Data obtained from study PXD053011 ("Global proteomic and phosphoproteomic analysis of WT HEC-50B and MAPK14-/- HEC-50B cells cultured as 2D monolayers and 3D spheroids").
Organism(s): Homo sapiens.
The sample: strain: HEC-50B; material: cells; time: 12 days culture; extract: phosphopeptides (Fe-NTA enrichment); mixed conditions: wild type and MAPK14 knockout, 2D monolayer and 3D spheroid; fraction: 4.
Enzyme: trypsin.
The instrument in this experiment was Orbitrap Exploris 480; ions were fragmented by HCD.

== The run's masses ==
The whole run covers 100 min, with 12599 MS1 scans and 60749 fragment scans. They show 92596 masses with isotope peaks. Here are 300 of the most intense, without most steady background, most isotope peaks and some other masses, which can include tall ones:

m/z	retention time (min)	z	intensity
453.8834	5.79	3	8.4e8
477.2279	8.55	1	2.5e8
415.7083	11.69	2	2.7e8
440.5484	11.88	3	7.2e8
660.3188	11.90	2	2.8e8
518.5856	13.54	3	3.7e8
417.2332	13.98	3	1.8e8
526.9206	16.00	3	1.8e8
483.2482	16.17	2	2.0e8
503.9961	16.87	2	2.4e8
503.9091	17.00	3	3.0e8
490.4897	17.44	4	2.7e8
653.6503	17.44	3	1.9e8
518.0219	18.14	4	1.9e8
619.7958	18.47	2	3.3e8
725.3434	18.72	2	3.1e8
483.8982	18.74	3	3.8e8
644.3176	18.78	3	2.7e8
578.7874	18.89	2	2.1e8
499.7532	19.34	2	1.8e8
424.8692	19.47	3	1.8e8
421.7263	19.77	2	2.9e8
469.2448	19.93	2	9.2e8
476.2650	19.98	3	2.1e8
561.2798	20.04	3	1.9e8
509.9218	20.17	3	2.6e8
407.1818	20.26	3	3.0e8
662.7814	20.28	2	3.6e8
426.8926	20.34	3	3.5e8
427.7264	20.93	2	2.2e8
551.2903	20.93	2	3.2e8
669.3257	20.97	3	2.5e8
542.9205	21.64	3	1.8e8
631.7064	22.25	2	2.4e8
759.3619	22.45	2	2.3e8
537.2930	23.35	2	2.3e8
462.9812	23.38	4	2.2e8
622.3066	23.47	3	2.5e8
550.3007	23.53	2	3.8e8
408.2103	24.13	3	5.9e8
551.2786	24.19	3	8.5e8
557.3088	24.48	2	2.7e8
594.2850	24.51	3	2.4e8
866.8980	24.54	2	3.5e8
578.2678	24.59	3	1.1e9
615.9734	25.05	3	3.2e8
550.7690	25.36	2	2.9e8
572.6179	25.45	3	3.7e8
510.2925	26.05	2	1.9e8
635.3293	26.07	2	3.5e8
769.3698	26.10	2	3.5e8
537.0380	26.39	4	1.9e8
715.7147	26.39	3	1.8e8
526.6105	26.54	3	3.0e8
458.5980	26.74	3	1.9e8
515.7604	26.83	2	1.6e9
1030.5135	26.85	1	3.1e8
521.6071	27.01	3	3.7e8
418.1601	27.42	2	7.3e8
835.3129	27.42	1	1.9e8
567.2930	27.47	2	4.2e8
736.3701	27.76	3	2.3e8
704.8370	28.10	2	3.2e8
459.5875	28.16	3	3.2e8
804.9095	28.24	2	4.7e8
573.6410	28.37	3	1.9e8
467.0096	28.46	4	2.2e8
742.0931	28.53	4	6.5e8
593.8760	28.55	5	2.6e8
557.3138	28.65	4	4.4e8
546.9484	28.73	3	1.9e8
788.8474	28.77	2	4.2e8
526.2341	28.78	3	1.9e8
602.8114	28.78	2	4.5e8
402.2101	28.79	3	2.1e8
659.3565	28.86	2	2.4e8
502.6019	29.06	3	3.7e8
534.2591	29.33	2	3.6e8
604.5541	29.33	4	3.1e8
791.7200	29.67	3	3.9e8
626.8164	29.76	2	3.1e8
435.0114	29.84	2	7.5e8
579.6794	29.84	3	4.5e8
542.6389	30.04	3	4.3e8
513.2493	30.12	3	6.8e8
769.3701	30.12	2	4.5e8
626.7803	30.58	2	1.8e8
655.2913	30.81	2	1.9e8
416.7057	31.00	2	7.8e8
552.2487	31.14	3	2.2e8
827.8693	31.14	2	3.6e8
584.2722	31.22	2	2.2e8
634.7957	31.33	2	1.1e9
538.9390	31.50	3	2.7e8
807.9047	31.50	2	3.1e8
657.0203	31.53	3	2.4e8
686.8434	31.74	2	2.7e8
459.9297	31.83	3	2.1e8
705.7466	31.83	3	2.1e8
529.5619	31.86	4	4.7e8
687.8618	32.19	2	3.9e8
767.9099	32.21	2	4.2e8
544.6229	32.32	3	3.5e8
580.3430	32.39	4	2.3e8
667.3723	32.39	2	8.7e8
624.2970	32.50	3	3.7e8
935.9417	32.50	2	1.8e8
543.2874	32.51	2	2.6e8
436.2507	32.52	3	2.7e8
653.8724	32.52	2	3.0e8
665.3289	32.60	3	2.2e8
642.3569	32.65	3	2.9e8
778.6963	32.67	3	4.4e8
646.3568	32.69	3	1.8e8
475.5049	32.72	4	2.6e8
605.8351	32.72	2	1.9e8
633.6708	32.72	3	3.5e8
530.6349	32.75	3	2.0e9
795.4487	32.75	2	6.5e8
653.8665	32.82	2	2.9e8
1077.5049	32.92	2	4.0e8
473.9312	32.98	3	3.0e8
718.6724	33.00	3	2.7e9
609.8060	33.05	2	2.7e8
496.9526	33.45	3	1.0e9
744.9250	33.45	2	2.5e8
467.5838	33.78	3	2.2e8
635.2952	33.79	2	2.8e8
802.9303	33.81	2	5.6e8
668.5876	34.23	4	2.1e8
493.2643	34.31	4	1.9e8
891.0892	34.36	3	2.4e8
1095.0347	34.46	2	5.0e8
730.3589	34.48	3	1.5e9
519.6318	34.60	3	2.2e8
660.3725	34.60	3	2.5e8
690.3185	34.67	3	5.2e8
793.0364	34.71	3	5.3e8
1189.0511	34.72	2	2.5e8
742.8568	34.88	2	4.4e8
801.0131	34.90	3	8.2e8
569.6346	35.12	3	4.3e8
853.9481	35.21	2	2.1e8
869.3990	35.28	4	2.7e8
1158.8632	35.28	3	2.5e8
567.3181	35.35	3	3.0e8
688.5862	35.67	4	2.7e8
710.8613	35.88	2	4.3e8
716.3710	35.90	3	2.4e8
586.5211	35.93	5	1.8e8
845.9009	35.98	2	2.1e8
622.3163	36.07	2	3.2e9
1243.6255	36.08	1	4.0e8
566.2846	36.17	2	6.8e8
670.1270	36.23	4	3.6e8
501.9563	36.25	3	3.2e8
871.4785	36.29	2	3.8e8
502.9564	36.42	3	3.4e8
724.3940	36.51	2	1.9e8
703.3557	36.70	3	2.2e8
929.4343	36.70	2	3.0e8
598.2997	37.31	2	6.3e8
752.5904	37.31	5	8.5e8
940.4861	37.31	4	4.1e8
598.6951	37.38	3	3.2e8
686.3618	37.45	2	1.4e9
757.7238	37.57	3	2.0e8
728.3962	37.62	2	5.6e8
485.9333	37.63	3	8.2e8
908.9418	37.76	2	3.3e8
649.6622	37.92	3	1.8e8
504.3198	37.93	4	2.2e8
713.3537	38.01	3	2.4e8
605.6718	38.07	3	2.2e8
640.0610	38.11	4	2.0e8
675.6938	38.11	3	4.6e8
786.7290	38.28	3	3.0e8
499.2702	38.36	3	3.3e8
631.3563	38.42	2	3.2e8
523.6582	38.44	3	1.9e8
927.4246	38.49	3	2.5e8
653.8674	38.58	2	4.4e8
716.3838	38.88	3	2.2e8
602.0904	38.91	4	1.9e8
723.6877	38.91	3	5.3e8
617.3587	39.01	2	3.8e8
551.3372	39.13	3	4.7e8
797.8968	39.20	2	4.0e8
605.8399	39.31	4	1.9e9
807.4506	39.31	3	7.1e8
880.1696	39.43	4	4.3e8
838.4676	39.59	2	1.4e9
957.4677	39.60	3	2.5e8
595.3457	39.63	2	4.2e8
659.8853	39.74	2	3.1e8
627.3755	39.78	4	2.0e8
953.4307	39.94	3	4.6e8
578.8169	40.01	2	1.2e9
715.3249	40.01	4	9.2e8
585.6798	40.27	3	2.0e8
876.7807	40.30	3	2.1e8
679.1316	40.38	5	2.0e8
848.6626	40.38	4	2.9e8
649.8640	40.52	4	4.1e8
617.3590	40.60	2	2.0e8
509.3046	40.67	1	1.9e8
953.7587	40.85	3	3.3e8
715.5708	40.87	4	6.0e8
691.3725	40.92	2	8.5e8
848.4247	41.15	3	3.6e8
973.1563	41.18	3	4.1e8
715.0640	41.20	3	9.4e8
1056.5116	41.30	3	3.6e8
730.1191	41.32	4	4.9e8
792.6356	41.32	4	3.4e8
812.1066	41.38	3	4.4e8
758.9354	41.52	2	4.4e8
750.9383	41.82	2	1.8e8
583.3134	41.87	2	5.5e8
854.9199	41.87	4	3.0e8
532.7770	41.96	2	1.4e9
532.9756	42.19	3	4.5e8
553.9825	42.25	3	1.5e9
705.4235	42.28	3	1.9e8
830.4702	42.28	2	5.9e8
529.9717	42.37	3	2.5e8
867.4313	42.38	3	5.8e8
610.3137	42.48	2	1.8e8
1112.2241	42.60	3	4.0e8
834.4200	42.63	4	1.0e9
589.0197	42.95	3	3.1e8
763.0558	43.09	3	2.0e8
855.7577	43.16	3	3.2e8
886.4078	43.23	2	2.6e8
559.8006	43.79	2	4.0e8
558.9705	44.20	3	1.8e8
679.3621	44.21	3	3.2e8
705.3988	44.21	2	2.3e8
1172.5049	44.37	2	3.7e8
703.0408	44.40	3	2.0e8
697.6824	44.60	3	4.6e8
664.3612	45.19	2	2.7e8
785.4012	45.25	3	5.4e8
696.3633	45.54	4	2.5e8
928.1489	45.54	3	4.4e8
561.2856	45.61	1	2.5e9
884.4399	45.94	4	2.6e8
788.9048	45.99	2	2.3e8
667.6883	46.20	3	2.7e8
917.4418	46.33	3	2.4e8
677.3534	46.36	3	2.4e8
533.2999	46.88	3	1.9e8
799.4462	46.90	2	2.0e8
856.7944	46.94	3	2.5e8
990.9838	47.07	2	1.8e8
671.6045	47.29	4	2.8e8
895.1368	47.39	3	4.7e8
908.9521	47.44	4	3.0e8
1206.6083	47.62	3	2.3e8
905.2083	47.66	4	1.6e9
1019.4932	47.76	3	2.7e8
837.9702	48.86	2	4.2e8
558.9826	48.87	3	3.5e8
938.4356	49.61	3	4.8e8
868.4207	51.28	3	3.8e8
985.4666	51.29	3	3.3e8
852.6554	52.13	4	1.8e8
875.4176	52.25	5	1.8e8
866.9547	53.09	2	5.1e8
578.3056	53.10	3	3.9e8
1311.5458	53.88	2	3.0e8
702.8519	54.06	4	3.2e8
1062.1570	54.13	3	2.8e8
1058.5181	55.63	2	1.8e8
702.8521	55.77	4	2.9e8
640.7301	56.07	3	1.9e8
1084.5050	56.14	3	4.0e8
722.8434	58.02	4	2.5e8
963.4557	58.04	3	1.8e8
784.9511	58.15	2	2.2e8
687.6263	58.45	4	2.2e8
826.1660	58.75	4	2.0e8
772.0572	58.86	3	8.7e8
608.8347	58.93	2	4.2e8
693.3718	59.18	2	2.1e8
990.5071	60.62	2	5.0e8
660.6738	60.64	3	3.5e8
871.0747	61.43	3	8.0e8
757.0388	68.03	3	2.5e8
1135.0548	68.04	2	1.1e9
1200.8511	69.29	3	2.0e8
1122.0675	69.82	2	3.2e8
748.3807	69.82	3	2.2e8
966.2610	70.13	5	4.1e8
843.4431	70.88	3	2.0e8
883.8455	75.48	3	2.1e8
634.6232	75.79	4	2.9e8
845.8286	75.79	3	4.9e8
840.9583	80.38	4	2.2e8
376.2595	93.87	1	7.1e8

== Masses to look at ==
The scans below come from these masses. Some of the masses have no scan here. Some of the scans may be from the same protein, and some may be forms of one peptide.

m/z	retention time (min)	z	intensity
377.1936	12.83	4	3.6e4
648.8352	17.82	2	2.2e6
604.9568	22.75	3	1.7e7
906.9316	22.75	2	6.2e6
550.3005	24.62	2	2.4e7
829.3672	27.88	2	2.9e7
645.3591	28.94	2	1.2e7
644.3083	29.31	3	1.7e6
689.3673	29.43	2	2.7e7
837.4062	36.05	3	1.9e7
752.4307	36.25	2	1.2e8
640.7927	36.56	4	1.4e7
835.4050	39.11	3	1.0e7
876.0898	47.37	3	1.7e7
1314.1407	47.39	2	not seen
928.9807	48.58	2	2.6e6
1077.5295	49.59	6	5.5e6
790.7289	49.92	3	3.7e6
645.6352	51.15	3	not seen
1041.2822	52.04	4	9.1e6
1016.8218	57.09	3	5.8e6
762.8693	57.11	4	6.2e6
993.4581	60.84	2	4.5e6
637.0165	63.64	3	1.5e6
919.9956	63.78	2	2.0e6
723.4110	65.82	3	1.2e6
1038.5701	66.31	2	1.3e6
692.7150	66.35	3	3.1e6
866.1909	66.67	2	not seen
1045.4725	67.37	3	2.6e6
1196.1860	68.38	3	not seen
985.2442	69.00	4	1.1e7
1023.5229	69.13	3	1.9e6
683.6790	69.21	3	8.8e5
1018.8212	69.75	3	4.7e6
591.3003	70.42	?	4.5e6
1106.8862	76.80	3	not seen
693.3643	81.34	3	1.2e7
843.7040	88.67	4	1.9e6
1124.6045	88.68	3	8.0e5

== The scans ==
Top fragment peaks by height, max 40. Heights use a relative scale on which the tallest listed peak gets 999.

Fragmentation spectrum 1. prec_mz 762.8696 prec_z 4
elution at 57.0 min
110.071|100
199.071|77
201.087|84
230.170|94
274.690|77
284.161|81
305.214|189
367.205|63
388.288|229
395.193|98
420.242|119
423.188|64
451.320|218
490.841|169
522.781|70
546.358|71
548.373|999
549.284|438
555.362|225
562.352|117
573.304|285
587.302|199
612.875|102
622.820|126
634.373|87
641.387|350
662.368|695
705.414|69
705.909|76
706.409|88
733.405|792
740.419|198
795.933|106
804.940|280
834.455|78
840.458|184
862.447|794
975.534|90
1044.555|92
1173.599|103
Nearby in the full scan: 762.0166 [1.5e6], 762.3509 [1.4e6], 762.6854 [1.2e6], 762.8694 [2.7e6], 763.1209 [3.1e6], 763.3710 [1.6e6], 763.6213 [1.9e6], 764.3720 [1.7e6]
Identified fragments: 201.087 int(AE) | 274.690 y2++ | 305.214 tag ion | 420.242 b1+ | 451.320 y1+ | 490.841 y3++ | 546.358 y4-H2O++ | 548.373 y2+ | 549.284 b2+ | 555.362 y4++ | 562.352 int(EK[+304.2071]) | 612.875 y5++ | 634.373 a3+ | 641.387 y6++ | 662.368 b3+ | 705.414 a4+ | 705.909 y7++ | 706.409 y7++ 13C | 733.405 b4+ | 740.419 y8-H3PO4++ | 804.940 y9-H3PO4++ | 834.455 a5+ | 840.458 y10-H3PO4++ | 862.447 b5+ | 975.534 b6+ | 1044.555 b7-H3PO4+ | 1173.599 b8-H3PO4+
Best hit: [+304.2071]-DELAELS[+79.9663]EAES[+79.9663]EGDEK[+304.2071]PK[+304.2071] - high

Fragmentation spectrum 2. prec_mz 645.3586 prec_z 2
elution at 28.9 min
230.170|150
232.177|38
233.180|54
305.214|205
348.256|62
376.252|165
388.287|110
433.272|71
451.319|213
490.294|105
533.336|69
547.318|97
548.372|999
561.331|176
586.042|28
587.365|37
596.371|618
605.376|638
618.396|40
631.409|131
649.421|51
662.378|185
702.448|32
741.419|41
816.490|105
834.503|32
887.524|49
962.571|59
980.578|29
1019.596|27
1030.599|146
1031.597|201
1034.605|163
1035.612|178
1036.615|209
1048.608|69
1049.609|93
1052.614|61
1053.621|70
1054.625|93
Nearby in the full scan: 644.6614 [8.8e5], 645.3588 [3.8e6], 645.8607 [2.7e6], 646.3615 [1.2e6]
Identified fragments: 305.214 tag ion | 348.256 a1+ | 376.252 b1+ | 433.272 b2+ | 451.319 y1+ | 490.294 b3+ | 533.336 a4+ | 548.372 y2+ | 561.331 b4+ | 596.371 prec-H3PO4++ | 631.409 y3-H3PO4+ | 702.448 y4-H3PO4+ | 741.419 b6-H3PO4+ | 816.490 y6-H3PO4+
Best hit: [+304.2071]-AGGAT[+79.9663]PK[+304.2071] - high

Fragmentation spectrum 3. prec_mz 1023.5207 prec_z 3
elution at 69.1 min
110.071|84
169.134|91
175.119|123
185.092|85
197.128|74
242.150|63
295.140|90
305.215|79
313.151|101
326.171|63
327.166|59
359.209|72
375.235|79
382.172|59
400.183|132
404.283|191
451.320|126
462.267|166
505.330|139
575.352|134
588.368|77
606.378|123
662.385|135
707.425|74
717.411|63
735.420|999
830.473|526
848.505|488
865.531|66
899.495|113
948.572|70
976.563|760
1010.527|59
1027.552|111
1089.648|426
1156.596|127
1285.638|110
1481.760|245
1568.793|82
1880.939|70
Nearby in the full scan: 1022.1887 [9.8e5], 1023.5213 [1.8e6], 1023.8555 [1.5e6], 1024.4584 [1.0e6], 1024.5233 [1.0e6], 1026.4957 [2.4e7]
Identified fragments: 169.134 int(PV-CO) | 175.119 y1+ | 185.092 int(PS) | 197.128 int(PV) | 242.150 int(IQ) | 295.140 int(PSQ-H2O) | 305.215 tag ion | 313.151 int(PSQ) | 326.171 int(PVE) | 375.235 y3+ | 400.183 int(PSQS) | 404.283 b1+ | 462.267 y4+ | 505.330 b2+ | 575.352 y5+ | 588.368 b3-H2O+ | 606.378 b3+ | 662.385 y6+ | 707.425 a4+ | 717.411 b4-H2O+ | 735.420 b4+ | 830.473 y8+ | 848.505 b5+ | 899.495 y9-H3PO4+ | 948.572 a6+ | 976.563 b6+ | 1027.552 y10-H3PO4+ | 1089.648 b7+ | 1156.596 y11-H3PO4+ | 1285.638 y12-H3PO4+ | 1481.760 y14-H3PO4+ | 1568.793 y15-H3PO4+ | 1880.939 y18-H3PO4+
Best hit: [+304.2071]-VTTEIQLPSQSPVEEQS[+79.9663]PASLSSLR at M+1 - high

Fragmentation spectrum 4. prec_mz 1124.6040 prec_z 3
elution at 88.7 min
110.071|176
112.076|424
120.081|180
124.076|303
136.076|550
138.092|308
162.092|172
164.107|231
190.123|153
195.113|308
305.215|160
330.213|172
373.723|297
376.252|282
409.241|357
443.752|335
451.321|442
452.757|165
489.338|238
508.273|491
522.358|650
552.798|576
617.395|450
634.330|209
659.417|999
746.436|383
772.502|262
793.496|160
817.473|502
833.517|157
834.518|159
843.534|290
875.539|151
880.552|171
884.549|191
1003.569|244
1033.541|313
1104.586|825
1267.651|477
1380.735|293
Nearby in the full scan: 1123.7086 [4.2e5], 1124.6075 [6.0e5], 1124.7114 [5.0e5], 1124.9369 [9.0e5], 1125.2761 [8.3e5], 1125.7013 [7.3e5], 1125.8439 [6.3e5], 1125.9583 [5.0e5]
Identified fragments: 110.071 imm. H | 120.081 imm. F | 136.076 imm. Y | 305.215 tag ion | 330.213 y3++ | 376.252 b1+ | 451.321 y1+ | 489.338 b2+ | 522.358 y2+ | 617.395 b3+ | 659.417 y3+ | 746.436 b4+ | 772.502 y4+ | 817.473 b5+ | 843.534 y5+ | 1003.569 y6+ | 1033.541 b7+ | 1104.586 b8+ | 1267.651 b9+ | 1380.735 b10+
Best hit: [+304.2071]-ALQEASEAYLVGLFEDTNLC[+57.0215]AIHAK[+304.2071] - high

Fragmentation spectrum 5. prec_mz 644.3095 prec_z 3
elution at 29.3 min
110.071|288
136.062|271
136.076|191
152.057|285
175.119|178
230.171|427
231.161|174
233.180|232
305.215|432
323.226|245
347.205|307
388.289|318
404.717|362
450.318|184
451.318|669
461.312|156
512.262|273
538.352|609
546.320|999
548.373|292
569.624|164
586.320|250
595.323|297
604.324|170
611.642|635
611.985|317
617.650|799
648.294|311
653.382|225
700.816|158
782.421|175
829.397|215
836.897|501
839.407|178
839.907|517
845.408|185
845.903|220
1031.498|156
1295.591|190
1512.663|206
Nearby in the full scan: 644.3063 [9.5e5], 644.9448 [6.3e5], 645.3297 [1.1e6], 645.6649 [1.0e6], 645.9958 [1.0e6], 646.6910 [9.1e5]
Identified fragments: none
Best hit: no confident match

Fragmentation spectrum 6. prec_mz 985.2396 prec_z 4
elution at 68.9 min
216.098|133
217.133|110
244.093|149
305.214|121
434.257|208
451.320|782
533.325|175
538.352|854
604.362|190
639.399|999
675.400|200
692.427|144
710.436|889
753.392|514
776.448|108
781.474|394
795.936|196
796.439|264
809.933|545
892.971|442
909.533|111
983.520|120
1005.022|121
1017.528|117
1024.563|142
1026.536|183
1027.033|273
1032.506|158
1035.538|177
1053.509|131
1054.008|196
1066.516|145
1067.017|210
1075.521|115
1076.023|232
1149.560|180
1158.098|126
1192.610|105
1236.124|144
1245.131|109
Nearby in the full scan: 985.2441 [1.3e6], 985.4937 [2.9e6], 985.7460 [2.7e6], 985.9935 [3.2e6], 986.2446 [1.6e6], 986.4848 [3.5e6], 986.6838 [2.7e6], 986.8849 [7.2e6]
Identified fragments: 216.098 int(SQ) | 244.093 int(QD) | 305.214 tag ion | 434.257 b1+ | 451.320 y1+ | 533.325 b2+ | 538.352 y2+ | 604.362 b3+ | 639.399 y3+ | 675.400 b4+ | 692.427 y4-H2O+ | 710.436 y4+ | 753.392 b11++ | 776.448 b5+ | 781.474 y5+ | 809.933 b12++ | 892.971 b14-H3PO4++ | 909.533 y6+ | 1024.563 y7+ | 1035.538 b17-H3PO4++ | 1075.521 b17-H2O++ | 1076.023 b17-H2O++ 13C | 1149.560 b8+
Best hit: [+304.2071]-EVAATEEDVTRLPS[+79.9663]PTSPFSSLSQDQAATSK[+304.2071] - medium or [+304.2071]-EVAATEEDVTRLPSPTS[+79.9663]PFSSLSQDQAATSK[+304.2071] - very low

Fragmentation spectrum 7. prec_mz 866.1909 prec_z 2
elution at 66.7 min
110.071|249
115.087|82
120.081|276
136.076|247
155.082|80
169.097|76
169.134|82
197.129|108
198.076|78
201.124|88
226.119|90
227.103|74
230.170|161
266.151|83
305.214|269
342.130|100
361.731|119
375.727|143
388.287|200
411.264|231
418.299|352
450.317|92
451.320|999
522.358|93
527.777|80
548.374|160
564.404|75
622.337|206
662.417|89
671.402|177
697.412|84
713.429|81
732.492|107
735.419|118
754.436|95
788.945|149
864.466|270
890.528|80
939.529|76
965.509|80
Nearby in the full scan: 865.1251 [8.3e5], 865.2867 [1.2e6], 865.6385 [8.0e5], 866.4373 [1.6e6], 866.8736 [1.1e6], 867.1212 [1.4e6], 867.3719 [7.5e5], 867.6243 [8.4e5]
Identified fragments: none
Best hit: not identified

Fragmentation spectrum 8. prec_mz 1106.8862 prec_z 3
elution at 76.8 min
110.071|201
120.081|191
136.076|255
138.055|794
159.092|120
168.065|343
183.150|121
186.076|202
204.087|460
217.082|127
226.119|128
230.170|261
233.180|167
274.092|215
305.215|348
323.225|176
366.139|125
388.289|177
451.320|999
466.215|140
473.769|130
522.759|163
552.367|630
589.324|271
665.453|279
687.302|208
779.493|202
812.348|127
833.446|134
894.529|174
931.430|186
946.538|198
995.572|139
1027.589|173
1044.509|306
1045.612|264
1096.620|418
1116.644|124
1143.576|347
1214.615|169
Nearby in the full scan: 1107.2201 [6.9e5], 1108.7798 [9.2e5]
Identified fragments: 120.081 imm. F | 136.076 imm. Y | 217.082 int(SE) | 305.215 tag ion | 451.320 y1+ | 552.367 y2+ | 589.324 b3-H3PO4+ | 665.453 y3+ | 687.302 b3+ | 779.493 y4+ | 833.446 b5-H3PO4+ | 894.529 y5+ | 931.430 b5+ | 946.538 b6-H3PO4+ | 995.572 y6+ | 1044.509 b6+ | 1045.612 b7-H3PO4+ | 1096.620 y7+ | 1116.644 b8-H3PO4+ | 1143.576 b7+ | 1214.615 b8+
Best hit: [+304.2071]-TS[+79.9663]NPFLVAAQDSETDYVTTDNLTK[+304.2071] - medium or [+304.2071]-T[+79.9663]SNPFLVAAQDSETDYVTTDNLTK[+304.2071] - very low

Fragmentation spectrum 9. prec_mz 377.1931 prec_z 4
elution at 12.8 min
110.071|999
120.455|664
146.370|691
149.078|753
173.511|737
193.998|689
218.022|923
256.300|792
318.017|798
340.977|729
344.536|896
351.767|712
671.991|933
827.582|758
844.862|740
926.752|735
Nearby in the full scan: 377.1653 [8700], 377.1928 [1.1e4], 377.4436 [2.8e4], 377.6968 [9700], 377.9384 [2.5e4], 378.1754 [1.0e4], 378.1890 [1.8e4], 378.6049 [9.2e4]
Identified fragments: none
Best hit: unknown

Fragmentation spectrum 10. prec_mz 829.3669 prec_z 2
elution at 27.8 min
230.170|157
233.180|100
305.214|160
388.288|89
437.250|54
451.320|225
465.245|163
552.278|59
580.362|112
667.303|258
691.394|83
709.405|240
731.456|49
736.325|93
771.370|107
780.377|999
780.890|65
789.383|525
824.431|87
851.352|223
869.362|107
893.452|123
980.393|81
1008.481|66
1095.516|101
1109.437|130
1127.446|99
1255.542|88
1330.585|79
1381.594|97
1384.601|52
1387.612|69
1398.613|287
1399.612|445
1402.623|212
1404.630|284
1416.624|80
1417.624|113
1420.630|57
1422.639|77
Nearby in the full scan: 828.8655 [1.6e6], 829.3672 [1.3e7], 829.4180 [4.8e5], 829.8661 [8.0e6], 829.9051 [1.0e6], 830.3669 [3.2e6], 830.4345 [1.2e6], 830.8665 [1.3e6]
Identified fragments: 305.214 tag ion | 437.250 a1+ | 451.320 y1+ | 465.245 b1+ | 552.278 b2+ | 580.362 y2+ | 667.303 b3+ | 691.394 y3-H2O+ | 709.405 y3+ | 736.325 b4-H3PO4+ | 780.377 prec-H3PO4++ | 824.431 y4+ | 851.352 b5-H3PO4+ | 893.452 y5-H3PO4+ | 980.393 b6-H3PO4+ | 1008.481 y6-H3PO4+ | 1095.516 y7-H3PO4+ | 1109.437 b7-H3PO4+
Best hit: [+304.2071]-C[+57.0215]SDS[+79.9663]DEEK[+304.2071] - high

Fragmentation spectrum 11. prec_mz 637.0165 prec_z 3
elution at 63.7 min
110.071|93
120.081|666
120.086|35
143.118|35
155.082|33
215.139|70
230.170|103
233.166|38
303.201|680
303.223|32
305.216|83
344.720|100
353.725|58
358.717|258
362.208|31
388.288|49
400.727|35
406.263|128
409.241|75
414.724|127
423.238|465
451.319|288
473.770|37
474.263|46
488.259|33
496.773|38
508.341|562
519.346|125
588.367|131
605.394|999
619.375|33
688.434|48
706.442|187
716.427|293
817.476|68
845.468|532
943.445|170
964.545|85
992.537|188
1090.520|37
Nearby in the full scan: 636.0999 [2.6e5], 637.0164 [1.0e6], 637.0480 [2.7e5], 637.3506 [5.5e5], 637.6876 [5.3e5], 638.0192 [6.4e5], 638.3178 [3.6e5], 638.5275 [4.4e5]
Identified fragments: 120.081 imm. F | 155.082 int(PG) | 215.139 int(LT) | 303.201 y3++ | 305.216 tag ion | 344.720 y4-H2O++ | 353.725 y4++ | 362.208 int(FLT) | 406.263 b1+ | 451.319 y1+ | 508.341 y2+ | 519.346 b2+ | 588.367 b3-H3PO4+ | 605.394 y3+ | 688.434 y4-H2O+ | 706.442 y4+ | 716.427 b4-H3PO4+ | 845.468 b5-H3PO4+ | 943.445 b5+ | 992.537 b6-H3PO4+ | 1090.520 b6+
Best hit: [+304.2071]-TIS[+79.9663]QEFLTPGK[+304.2071] - high

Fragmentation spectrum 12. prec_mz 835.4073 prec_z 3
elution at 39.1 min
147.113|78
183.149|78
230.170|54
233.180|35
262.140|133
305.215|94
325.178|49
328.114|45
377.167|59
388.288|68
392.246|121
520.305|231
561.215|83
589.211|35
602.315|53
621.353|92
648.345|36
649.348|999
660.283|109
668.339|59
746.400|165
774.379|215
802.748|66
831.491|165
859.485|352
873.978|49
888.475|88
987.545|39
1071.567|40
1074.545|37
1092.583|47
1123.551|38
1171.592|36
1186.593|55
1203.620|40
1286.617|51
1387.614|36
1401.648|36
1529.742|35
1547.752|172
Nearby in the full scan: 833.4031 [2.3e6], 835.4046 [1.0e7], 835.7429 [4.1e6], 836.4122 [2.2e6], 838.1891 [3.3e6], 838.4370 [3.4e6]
Identified fragments: none
Best hit: no confident match

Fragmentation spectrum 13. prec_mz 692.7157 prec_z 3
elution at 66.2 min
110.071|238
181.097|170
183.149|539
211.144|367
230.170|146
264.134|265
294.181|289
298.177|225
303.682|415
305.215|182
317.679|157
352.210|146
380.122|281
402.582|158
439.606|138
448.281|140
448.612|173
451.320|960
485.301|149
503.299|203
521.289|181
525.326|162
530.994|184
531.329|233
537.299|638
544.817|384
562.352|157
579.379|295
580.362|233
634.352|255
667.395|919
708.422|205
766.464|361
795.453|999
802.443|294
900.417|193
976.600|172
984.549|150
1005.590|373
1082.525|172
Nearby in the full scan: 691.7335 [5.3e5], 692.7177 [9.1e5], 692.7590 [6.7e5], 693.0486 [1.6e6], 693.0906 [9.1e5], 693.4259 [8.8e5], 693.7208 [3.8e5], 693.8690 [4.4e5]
Identified fragments: 298.177 int(ISP) | 305.215 tag ion | 451.320 y1+ | 537.299 b2-H3PO4+ | 562.352 y2-H2O+ | 580.362 y2+ | 634.352 b3-H3PO4+ | 667.395 y3+ | 766.464 y4+ | 802.443 b5-H3PO4+ | 900.417 b5+ | 976.600 y6+ | 1082.525 b7-H2O+
Best hit: [+304.2071]-YS[+79.9663]PPAISPLVSEK[+304.2071] - high

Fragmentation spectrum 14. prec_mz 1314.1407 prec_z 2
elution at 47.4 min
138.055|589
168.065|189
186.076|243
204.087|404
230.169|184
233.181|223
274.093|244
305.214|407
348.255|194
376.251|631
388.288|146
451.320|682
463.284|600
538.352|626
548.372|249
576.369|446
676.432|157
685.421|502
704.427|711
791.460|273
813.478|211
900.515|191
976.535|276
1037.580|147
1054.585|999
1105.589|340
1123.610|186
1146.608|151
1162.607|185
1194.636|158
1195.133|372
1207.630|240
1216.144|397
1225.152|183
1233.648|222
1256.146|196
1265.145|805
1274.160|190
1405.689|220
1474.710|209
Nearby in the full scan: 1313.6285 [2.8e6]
Identified fragments: 305.214 tag ion | 348.255 a1+ | 376.251 b1+ | 451.320 y1+ | 463.284 b2+ | 538.352 y2+ | 548.372 a3+ | 576.369 b3+ | 676.432 a4+ | 685.421 y3+ | 704.427 b4+ | 791.460 b5+ | 813.478 y4+ | 900.515 y5+ | 976.535 b7+ | 1054.585 y7+ | 1105.589 b8+ | 1123.610 y8-H3PO4+ | 1162.607 b9+ | 1233.648 b10+ | 1405.689 b12+ | 1474.710 b13-H3PO4+
Best hit: [+304.2071]-ASLQSGQEGAGDS[+79.9663]PGSQFSK[+304.2071] at M+1 - high

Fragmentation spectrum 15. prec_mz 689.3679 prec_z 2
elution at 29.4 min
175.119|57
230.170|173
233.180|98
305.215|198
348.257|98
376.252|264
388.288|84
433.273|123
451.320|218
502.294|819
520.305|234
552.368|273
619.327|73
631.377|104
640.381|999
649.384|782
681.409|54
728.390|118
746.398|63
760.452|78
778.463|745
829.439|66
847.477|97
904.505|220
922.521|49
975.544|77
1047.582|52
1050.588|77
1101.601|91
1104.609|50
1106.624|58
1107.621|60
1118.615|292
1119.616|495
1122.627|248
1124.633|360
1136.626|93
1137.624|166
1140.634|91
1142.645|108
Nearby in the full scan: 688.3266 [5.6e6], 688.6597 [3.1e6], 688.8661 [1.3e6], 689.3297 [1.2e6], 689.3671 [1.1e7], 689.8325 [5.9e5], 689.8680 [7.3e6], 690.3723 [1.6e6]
Identified fragments: 305.215 tag ion | 348.257 a1+ | 376.252 b1+ | 433.273 b2+ | 451.320 y1+ | 502.294 b3-H3PO4+ | 552.368 y2+ | 640.381 prec-H3PO4++ | 681.409 y3+ | 728.390 b5-H3PO4+ | 760.452 y4-H2O+ | 778.463 y4+ | 829.439 b6-H3PO4+ | 847.477 y5-H3PO4+ | 904.505 y6-H3PO4+
Best hit: [+304.2071]-AGS[+79.9663]PETK[+304.2071] - high

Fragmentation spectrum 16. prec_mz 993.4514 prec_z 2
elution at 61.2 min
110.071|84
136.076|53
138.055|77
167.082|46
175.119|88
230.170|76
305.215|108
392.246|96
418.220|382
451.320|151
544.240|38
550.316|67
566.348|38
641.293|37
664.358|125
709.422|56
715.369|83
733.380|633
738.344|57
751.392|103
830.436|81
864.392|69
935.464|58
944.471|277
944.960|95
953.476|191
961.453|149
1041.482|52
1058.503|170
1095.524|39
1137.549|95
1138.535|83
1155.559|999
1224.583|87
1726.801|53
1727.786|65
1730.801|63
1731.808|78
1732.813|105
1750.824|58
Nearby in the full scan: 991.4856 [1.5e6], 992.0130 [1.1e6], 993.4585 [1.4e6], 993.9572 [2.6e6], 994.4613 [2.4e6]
Identified fragments: 175.119 y1+ | 305.215 tag ion | 392.246 b1+ | 418.220 y3+ | 544.240 int(PPFSD) | 550.316 b3+ | 641.293 int(PPPFSD) | 664.358 b4+ | 733.380 b5-H3PO4+ | 830.436 b6-H3PO4+ | 864.392 y7+ | 944.471 prec-H3PO4++ | 961.453 y8+ | 1041.482 y9-NH3+ | 1058.503 y9+ | 1137.549 y10-H2O+ | 1138.535 y10-NH3+ | 1155.559 y10+ | 1224.583 y11-H3PO4+
Best hit: [+304.2071]-SGTNS[+79.9663]PPPPFSDWGR - fairly high

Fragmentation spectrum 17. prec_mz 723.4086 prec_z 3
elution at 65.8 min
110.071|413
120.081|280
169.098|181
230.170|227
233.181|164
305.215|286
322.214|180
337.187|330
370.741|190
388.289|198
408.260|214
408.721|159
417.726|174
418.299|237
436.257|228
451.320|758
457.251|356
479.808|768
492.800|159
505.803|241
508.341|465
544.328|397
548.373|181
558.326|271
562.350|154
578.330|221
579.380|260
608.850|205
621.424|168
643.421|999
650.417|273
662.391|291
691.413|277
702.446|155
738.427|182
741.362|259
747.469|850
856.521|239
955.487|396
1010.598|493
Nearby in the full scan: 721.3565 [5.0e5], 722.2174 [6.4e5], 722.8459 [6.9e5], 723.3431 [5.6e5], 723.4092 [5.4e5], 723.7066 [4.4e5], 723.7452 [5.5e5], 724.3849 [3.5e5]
Identified fragments: 120.081 imm. F | 305.215 tag ion | 322.214 b3-H3PO4++ | 370.741 b4-H3PO4++ | 451.320 y1+ | 492.800 b6-H3PO4++ | 562.350 y2-NH3+ | 579.380 y2+ | 608.850 y8-NH3++ | 643.421 b3-H3PO4+ | 650.417 y3+ | 662.391 b9-H3PO4++ | 747.469 y4+
Best hit: [+304.2071]-RLS[+79.9663]PPFPLEPAQK[+304.2071] - high

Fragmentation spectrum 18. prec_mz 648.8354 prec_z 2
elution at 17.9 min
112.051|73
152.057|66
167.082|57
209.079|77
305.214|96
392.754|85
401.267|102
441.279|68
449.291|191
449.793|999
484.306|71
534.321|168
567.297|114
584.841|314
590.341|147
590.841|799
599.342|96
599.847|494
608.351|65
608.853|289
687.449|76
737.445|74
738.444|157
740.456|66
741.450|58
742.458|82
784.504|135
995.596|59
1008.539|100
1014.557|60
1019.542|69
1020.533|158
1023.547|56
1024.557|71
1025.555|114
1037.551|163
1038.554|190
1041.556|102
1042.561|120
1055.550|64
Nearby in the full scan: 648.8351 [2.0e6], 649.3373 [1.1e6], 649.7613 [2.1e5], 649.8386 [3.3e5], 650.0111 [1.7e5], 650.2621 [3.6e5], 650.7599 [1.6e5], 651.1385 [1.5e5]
Identified fragments: none
Best hit: not identified

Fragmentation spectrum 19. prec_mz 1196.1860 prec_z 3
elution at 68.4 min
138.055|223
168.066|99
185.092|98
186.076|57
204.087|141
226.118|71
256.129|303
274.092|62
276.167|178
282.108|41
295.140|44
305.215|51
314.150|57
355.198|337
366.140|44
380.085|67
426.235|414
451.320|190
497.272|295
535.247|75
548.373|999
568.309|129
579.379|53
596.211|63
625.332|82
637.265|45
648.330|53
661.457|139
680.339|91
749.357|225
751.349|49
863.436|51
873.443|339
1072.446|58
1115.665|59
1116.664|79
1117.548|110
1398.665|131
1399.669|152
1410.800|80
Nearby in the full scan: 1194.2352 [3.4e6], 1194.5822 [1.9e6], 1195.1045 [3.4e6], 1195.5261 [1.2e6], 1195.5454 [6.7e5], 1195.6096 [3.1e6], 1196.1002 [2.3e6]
Identified fragments: 226.118 int(PGA) | 276.167 y2+ | 305.215 tag ion | 380.085 int(PDS[+79.9663]) | 535.247 y5+ | 648.330 y6+ | 680.339 b3+ | 749.357 b4-H3PO4+ | 873.443 y9+ | 1072.446 b6+ | 1398.665 y14-H3PO4+ | 1399.669 y14-H3PO4+ 13C
Best hit: [+304.2071]-TC[+57.0215]NS[+79.9663]PQNSTDSVSDIVPDS[+79.9663]PFPGALGSDTR at M+1 - fairly high

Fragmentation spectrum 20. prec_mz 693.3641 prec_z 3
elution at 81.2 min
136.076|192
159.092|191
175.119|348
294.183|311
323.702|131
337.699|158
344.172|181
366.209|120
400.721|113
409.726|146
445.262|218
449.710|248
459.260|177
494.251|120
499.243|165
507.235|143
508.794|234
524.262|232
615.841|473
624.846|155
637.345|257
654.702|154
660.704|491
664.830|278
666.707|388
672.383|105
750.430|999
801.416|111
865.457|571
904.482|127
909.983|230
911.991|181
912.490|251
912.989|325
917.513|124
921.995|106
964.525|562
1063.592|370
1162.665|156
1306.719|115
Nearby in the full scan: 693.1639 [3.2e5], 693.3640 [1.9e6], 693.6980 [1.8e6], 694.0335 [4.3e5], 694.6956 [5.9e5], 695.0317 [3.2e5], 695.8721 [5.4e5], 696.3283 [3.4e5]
Identified fragments: 136.076 imm. Y | 159.092 imm. W | 175.119 y1+ | 294.183 b3-H3PO4++ | 337.699 b4-H3PO4++ | 344.172 y2-NH3+ | 366.209 b5-H3PO4++ | 409.726 b6-H3PO4++ | 449.710 b6-H2O++ | 459.260 b7-H3PO4++ | 499.243 b7-H2O++ | 507.235 y3-NH3+ | 508.794 b8-H3PO4++ | 524.262 y3+ | 615.841 b10-H3PO4++ | 637.345 y4+ | 660.704 prec-H3PO4+++ | 664.830 b10++ | 672.383 b11-H3PO4++ | 750.430 y5+ | 865.457 y6+ | 917.513 b7-H3PO4+ | 964.525 y7+ | 1063.592 y8+ | 1162.665 y9+ | 1306.719 y11+
Best hit: [+304.2071]-RGS[+79.9663]SGSVVVDLLYWR - medium or [+304.2071]-RGSS[+79.9663]GSVVVDLLYWR - very low

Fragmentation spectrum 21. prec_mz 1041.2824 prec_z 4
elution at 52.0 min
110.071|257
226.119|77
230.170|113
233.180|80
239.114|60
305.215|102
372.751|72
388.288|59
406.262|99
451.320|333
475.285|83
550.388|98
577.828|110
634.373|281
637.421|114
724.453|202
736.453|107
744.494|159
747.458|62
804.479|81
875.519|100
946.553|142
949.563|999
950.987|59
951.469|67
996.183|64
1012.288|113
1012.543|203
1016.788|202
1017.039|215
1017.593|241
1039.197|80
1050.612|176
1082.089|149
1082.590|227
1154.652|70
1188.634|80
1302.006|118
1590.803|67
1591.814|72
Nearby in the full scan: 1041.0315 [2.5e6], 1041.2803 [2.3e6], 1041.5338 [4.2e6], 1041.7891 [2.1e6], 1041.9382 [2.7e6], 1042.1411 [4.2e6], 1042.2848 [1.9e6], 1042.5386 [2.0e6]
Identified fragments: 110.071 imm. H | 226.119 int(PQ) | 239.114 int(TH) | 305.215 tag ion | 406.262 b1+ | 451.320 y1+ | 475.285 y6++ | 550.388 y2+ | 577.828 b9++ | 634.373 b3+ | 637.421 y3+ | 724.453 y4+ | 747.458 b4+ | 804.479 b5+ | 875.519 b6+ | 946.553 b7+ | 949.563 y6+ | 950.987 y15++ | 1017.593 b8+ | 1050.612 y7+ | 1082.089 b16-H3PO4++ | 1082.590 b16-H3PO4++ 13C | 1154.652 b9+ | 1590.803 b13+ | 1591.814 b13+ 13C
Best hit: [+304.2071]-TIDLGAAAHYTGDK[+304.2071]AS[+79.9663]PDQNASTHTPQSSVK[+304.2071] at M+1 - fairly high

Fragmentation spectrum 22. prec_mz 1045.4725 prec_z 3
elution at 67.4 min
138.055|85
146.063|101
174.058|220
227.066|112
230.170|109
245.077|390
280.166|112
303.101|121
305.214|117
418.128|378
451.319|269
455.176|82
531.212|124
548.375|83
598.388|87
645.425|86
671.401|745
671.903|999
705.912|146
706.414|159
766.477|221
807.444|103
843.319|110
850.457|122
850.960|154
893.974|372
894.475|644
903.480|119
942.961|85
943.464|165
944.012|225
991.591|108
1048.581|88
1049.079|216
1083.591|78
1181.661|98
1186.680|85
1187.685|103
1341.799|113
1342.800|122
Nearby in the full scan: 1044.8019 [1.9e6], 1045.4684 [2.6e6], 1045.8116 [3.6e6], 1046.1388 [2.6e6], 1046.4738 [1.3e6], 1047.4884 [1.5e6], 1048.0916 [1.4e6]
Identified fragments: 146.063 a1+ | 174.058 b1+ | 227.066 int(ED-H2O) | 245.077 int(ED) | 303.101 b2+ | 305.214 tag ion | 418.128 b3+ | 451.319 y1+ | 531.212 b4+ | 598.388 y2+ | 671.401 y9++ | 671.903 y9++ 13C | 705.912 y10-H3PO4++ | 706.414 y10-H3PO4++ 13C | 766.477 y4+ | 843.319 b7-H3PO4+ | 850.457 y13-H3PO4++ | 850.960 y13-H3PO4++ 13C | 893.974 y14-H3PO4++ | 894.475 y14-H3PO4++ 13C | 942.961 y14++ | 943.464 y14++ 13C | 991.591 y6+ | 1048.581 y17-H3PO4++ | 1049.079 y17-H3PO4++ 13C | 1341.799 y9+ | 1342.800 y9+ 13C
Best hit: [+42.0106]-MEDLDQS[+79.9663]PLVSSSDS[+79.9663]PPRPQPAFK[+304.2071] - fairly high

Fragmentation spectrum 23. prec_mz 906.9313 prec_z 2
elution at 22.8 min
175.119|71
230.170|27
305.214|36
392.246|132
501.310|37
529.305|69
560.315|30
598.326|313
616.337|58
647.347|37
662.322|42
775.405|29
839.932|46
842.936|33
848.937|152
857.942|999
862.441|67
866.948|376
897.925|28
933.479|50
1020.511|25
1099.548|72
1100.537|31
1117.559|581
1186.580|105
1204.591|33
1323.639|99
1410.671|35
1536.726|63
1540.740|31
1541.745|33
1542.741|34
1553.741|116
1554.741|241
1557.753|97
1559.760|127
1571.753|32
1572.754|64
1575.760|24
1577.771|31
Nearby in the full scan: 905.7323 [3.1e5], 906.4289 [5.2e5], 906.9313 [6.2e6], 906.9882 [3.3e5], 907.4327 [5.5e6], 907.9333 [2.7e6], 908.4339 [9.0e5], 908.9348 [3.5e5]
Identified fragments: 175.119 y1+ | 305.214 tag ion | 392.246 b1+ | 501.310 a2+ | 529.305 b2+ | 560.315 y5+ | 598.326 b3-H3PO4+ | 647.347 y6+ | 662.322 y13-H3PO4++ | 775.405 y7+ | 857.942 prec-H3PO4++ | 862.441 y8+ | 897.925 prec-H2O++ | 933.479 y9+ | 1020.511 y10+ | 1099.548 y11-H2O+ | 1100.537 y11-NH3+ | 1117.559 y11+ | 1186.580 y12-H3PO4+ | 1323.639 y13-H3PO4+
Best hit: [+304.2071]-SHS[+79.9663]PSASQSGSQLR - high

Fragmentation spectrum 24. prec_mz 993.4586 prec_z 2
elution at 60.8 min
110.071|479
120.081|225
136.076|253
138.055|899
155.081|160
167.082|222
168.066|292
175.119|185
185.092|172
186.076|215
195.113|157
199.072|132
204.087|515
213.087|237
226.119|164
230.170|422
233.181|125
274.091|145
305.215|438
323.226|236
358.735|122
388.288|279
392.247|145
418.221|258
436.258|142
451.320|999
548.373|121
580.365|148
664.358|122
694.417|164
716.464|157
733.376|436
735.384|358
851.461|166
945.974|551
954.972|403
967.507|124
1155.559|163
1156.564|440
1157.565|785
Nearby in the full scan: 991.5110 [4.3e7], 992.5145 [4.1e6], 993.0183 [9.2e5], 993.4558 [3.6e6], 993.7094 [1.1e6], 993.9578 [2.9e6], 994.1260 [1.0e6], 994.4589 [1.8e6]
The same precursor as scan 16 and at about the same time. Recurring here: scan 16's b1+, b4+, y1+, y3+ and y10+.
Identified fragments: 120.081 imm. F | 175.119 y1+ | 305.215 tag ion | 392.247 b1+ | 418.221 y3+ | 664.358 b4+ | 733.376 b5-H3PO4+ | 1155.559 y10+
Best hit: [+304.2071]-SGTNS[+79.9663]PPPPFSDWGR - fairly high

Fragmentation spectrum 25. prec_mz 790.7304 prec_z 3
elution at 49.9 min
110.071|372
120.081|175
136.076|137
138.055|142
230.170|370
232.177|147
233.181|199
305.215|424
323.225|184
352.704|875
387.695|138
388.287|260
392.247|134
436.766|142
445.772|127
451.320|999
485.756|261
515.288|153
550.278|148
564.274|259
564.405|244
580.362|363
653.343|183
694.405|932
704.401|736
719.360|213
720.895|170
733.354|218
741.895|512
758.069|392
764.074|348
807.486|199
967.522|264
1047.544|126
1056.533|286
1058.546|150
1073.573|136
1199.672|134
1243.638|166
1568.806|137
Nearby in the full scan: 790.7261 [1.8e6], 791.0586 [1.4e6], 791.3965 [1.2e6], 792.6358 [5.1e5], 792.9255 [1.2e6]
Identified fragments: 120.081 imm. F | 305.215 tag ion | 352.704 b4-H3PO4++ | 392.247 b1+ | 451.320 y1+ | 515.288 b7-H3PO4++ | 564.274 b7++ | 580.362 y2+ | 653.343 b9-H3PO4++ | 694.405 y3+ | 704.401 b4-H3PO4+ | 733.354 b10-H3PO4++ | 758.069 prec-H3PO4+++ | 807.486 y4+ | 967.522 y5+ | 1243.638 y7+ | 1568.806 y10+
Best hit: [+304.2071]-SRSS[+79.9663]PVEFEC[+57.0215]INEK[+304.2071] - fairly high or [+304.2071]-SRS[+79.9663]SPVEFEC[+57.0215]INEK[+304.2071] - very low

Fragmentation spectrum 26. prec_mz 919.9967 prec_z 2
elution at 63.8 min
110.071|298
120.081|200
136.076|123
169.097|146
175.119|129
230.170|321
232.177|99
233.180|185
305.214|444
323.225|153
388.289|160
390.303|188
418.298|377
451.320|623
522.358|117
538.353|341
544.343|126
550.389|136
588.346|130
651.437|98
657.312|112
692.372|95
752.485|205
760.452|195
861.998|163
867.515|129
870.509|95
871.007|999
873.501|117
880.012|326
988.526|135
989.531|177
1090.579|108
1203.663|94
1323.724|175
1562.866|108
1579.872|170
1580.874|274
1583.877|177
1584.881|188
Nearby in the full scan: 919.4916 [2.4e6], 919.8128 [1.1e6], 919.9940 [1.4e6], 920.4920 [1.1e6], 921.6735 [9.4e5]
Identified fragments: 305.214 tag ion | 390.303 a1+ | 418.298 b1+ | 451.320 y1+ | 538.353 y2+ | 544.343 b3-H3PO4+ | 651.437 y3+ | 752.485 y4+ | 867.515 y5+ | 870.509 prec-H3PO4++ | 871.007 prec-H3PO4++ 13C | 873.501 b6-H3PO4+ | 988.526 b7-H3PO4+ | 989.531 b7-H3PO4+ 13C
Best hit: [+304.2071]-IGS[+79.9663]TIDDTISK[+304.2071] at M+1 - fairly high

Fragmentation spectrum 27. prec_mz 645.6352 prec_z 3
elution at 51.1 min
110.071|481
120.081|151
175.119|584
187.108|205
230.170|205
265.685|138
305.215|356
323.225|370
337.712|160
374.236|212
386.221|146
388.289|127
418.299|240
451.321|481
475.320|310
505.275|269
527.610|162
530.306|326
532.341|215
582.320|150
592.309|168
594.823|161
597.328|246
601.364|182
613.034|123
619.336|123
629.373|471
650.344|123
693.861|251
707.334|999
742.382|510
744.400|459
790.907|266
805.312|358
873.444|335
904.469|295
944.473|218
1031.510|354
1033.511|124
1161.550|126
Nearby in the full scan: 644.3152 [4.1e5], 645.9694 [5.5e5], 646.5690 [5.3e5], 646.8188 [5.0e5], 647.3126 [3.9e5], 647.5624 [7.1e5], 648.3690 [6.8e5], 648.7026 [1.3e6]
Identified fragments: 175.119 y1+ | 187.108 int(VS) | 305.215 tag ion | 505.275 b2-H3PO4+ | 530.306 y4+ | 592.309 b3-H3PO4+ | 629.373 y5+ | 707.334 b4-H3PO4+ | 744.400 y6+ | 805.312 b4+ | 873.444 y7+ | 944.473 y8+ | 1031.510 y9+
Best hit: [+304.2071]-S[+79.9663]MSDVSAEDVQNLR - medium or [+304.2071]-SMS[+79.9663]DVSAEDVQNLR - very low

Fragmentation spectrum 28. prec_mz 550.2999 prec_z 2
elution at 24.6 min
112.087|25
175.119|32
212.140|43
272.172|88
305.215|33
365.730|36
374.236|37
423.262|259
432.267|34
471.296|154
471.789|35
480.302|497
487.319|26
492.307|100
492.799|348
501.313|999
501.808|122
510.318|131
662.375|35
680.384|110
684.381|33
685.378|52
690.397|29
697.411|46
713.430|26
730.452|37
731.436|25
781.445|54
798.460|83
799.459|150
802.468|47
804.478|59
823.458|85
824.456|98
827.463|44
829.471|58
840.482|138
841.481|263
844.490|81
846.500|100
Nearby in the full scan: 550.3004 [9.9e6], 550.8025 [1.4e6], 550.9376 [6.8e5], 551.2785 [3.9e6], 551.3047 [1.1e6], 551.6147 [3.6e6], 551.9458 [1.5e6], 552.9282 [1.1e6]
Identified fragments: none
Best hit: not identified

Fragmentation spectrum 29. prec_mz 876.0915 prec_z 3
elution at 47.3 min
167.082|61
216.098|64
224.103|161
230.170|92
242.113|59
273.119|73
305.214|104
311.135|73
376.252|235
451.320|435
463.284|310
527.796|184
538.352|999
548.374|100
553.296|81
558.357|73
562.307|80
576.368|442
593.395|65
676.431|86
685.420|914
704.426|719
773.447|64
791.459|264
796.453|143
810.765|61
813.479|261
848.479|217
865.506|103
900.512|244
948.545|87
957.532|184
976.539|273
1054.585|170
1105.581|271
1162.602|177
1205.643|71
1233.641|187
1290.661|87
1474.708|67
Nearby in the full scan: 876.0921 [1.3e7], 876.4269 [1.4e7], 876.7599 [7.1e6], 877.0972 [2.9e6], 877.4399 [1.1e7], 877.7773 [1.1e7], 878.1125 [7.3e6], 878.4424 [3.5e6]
Identified fragments: 216.098 int(QS) | 224.103 int(PGS-H2O) | 242.113 int(PGS) | 273.119 int(QSG) | 305.214 tag ion | 376.252 b1+ | 451.320 y1+ | 463.284 b2+ | 527.796 y7++ | 538.352 y2+ | 548.374 a3+ | 558.357 b3-H2O+ | 562.307 y8-H3PO4++ | 576.368 b3+ | 676.431 a4+ | 685.420 y3+ | 704.426 b4+ | 773.447 b5-H2O+ | 791.459 b5+ | 796.453 y4-NH3+ | 813.479 y4+ | 848.479 b6+ | 900.512 y5+ | 948.545 a7+ | 957.532 y6+ | 976.539 b7+ | 1054.585 y7+ | 1105.581 b8+ | 1162.602 b9+ | 1205.643 a10+ | 1233.641 b10+ | 1290.661 b11+ | 1474.708 b13-H3PO4+
Best hit: [+304.2071]-ASLQSGQEGAGDS[+79.9663]PGSQFSK[+304.2071] - high

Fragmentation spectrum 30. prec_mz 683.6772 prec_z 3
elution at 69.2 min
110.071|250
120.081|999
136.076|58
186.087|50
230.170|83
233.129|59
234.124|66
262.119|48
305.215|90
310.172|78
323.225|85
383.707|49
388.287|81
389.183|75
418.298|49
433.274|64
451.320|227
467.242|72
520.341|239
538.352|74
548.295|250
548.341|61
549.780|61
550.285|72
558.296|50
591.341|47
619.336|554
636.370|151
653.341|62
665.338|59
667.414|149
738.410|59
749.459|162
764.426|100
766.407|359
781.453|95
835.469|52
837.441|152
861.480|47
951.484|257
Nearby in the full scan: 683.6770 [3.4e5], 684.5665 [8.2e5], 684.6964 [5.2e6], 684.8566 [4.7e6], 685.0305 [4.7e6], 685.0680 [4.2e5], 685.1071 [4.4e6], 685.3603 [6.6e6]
Identified fragments: 120.081 imm. F | 186.087 int(AN) | 234.124 int(NF-CO) | 262.119 int(NF) | 305.215 tag ion | 433.274 b1+ | 451.320 y1+ | 520.341 y2-H3PO4+ | 548.295 b2+ | 591.341 a3+ | 619.336 b3+ | 667.414 y3-H3PO4+ | 738.410 a4+ | 766.407 b4+ | 781.453 y4-H3PO4+ | 837.441 b5+ | 951.484 b6+
Best hit: [+304.2071]-QDAFANFANFS[+79.9663]K[+304.2071] at M+1 - high

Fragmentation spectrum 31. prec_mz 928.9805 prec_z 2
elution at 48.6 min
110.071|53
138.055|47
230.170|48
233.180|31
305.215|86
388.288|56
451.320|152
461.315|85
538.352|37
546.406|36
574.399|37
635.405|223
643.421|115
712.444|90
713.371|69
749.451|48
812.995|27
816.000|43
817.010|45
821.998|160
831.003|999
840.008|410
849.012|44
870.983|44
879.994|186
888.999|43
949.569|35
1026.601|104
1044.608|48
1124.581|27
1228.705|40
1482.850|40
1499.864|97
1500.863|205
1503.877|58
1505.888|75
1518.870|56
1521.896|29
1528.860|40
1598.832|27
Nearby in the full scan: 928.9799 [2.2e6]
Identified fragments: 305.215 tag ion | 451.320 y1+ | 461.315 b1+ | 538.352 y2+ | 546.406 a2+ | 574.399 b2+ | 635.405 y3+ | 643.421 b3-H3PO4+ | 749.451 y4+ | 879.994 prec-H3PO4++ | 949.569 y6+ | 1124.581 b7-H3PO4+
Best hit: [+304.2071]-RLS[+79.9663]S[+79.9663]SLNPSK[+304.2071] - fairly high or [+304.2071]-RLS[+79.9663]SS[+79.9663]LNPSK[+304.2071] - very low

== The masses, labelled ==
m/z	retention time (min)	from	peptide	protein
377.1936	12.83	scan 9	unlabelled	-
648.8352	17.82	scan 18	unlabelled	-
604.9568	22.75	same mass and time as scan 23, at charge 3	[+304.2071]-SHS[+79.9663]PSASQSGSQLR	LMO7
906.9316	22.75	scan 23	[+304.2071]-SHS[+79.9663]PSASQSGSQLR	LMO7
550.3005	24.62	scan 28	unlabelled	-
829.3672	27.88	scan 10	[+304.2071]-C[+57.0215]SDS[+79.9663]DEEK[+304.2071]	CLINT1
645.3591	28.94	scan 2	[+304.2071]-AGGAT[+79.9663]PK[+304.2071]	H1-2
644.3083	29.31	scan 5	unlabelled	-
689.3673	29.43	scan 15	[+304.2071]-AGS[+79.9663]PETK[+304.2071]	LMO7
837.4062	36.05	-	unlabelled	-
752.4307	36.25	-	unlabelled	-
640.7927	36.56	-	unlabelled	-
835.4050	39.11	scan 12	unlabelled	-
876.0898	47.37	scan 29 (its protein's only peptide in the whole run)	[+304.2071]-ASLQSGQEGAGDS[+79.9663]PGSQFSK[+304.2071]	FOXO1 (rests on one peptide)
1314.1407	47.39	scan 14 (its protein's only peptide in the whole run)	[+304.2071]-ASLQSGQEGAGDS[+79.9663]PGSQFSK[+304.2071] at M+1	FOXO1 (rests on one peptide)
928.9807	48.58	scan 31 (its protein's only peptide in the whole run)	[+304.2071]-RLS[+79.9663]S[+79.9663]SLNPSK[+304.2071] (site uncertain)	ATR (rests on one peptide)
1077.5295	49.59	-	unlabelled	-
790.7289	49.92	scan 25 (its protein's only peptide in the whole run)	[+304.2071]-SRSS[+79.9663]PVEFEC[+57.0215]INEK[+304.2071] (site uncertain)	CPNE3 (rests on one peptide)
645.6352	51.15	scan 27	[+304.2071]-S[+79.9663]MSDVSAEDVQNLR (site uncertain)	LMO7
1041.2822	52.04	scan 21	[+304.2071]-TIDLGAAAHYTGDK[+304.2071]AS[+79.9663]PDQNASTHTPQSSVK[+304.2071] at M+1	CLINT1
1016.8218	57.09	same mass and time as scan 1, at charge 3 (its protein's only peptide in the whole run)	[+304.2071]-DELAELS[+79.9663]EAES[+79.9663]EGDEK[+304.2071]PK[+304.2071]	CHD9 (rests on one peptide)
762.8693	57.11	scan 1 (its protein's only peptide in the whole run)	[+304.2071]-DELAELS[+79.9663]EAES[+79.9663]EGDEK[+304.2071]PK[+304.2071]	CHD9 (rests on one peptide)
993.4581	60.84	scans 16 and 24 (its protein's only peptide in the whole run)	[+304.2071]-SGTNS[+79.9663]PPPPFSDWGR	FBXO4 (rests on one peptide)
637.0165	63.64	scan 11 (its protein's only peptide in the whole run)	[+304.2071]-TIS[+79.9663]QEFLTPGK[+304.2071]	NEXN (rests on one peptide)
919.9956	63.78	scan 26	[+304.2071]-IGS[+79.9663]TIDDTISK[+304.2071] at M+1	CLINT1
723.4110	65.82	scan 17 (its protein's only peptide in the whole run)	[+304.2071]-RLS[+79.9663]PPFPLEPAQK[+304.2071]	EXPH5 (rests on one peptide)
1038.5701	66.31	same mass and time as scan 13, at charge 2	[+304.2071]-YS[+79.9663]PPAISPLVSEK[+304.2071]	USP10
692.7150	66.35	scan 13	[+304.2071]-YS[+79.9663]PPAISPLVSEK[+304.2071]	USP10
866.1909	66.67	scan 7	unlabelled	-
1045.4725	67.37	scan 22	[+42.0106]-MEDLDQS[+79.9663]PLVSSSDS[+79.9663]PPRPQPAFK[+304.2071]	RTN4
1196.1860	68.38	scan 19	[+304.2071]-TC[+57.0215]NS[+79.9663]PQNSTDSVSDIVPDS[+79.9663]PFPGALGSDTR at M+1	USP10
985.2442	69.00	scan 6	[+304.2071]-EVAATEEDVTRLPS[+79.9663]PTSPFSSLSQDQAATSK[+304.2071] (site uncertain)	LMO7
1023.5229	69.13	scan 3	[+304.2071]-VTTEIQLPSQSPVEEQS[+79.9663]PASLSSLR at M+1	LMO7
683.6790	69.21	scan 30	[+304.2071]-QDAFANFANFS[+79.9663]K[+304.2071] at M+1	CLINT1
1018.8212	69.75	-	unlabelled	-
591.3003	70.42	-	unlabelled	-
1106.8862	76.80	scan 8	[+304.2071]-TS[+79.9663]NPFLVAAQDSETDYVTTDNLTK[+304.2071] (site uncertain)	RTN4
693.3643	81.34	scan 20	[+304.2071]-RGS[+79.9663]SGSVVVDLLYWR (site uncertain)	a variant or close relative of RTN4
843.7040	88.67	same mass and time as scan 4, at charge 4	[+304.2071]-ALQEASEAYLVGLFEDTNLC[+57.0215]AIHAK[+304.2071]	H3-3A (or a close relative)
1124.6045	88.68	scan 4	[+304.2071]-ALQEASEAYLVGLFEDTNLC[+57.0215]AIHAK[+304.2071]	H3-3A (or a close relative)

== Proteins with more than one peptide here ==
- Scans 3, 6, 15, 23 and 27: 5 peptides of LIM domain only protein 7 (LMO7, Q8WWI1). These scans cover residues 704-717, 857-881, 975-1005, 1127-1133 and 1591-1604 of its 1683 residues.
- Scans 8, 20 and 22: 3 peptides of Reticulon-4 (RTN4, Q9NQC3) or of its close relatives.
- Scans 10, 21, 26 and 30: 4 peptides of Clathrin interactor 1 (CLINT1, Q14677). These scans cover residues 208-218, 231-238, 284-314 and 614-625 of its 625 residues.
- Scans 13 and 19: 2 peptides of Ubiquitin carboxyl-terminal hydrolase 10 (USP10, Q14694). These scans cover residues 208-237 and 364-376 of its 798 residues.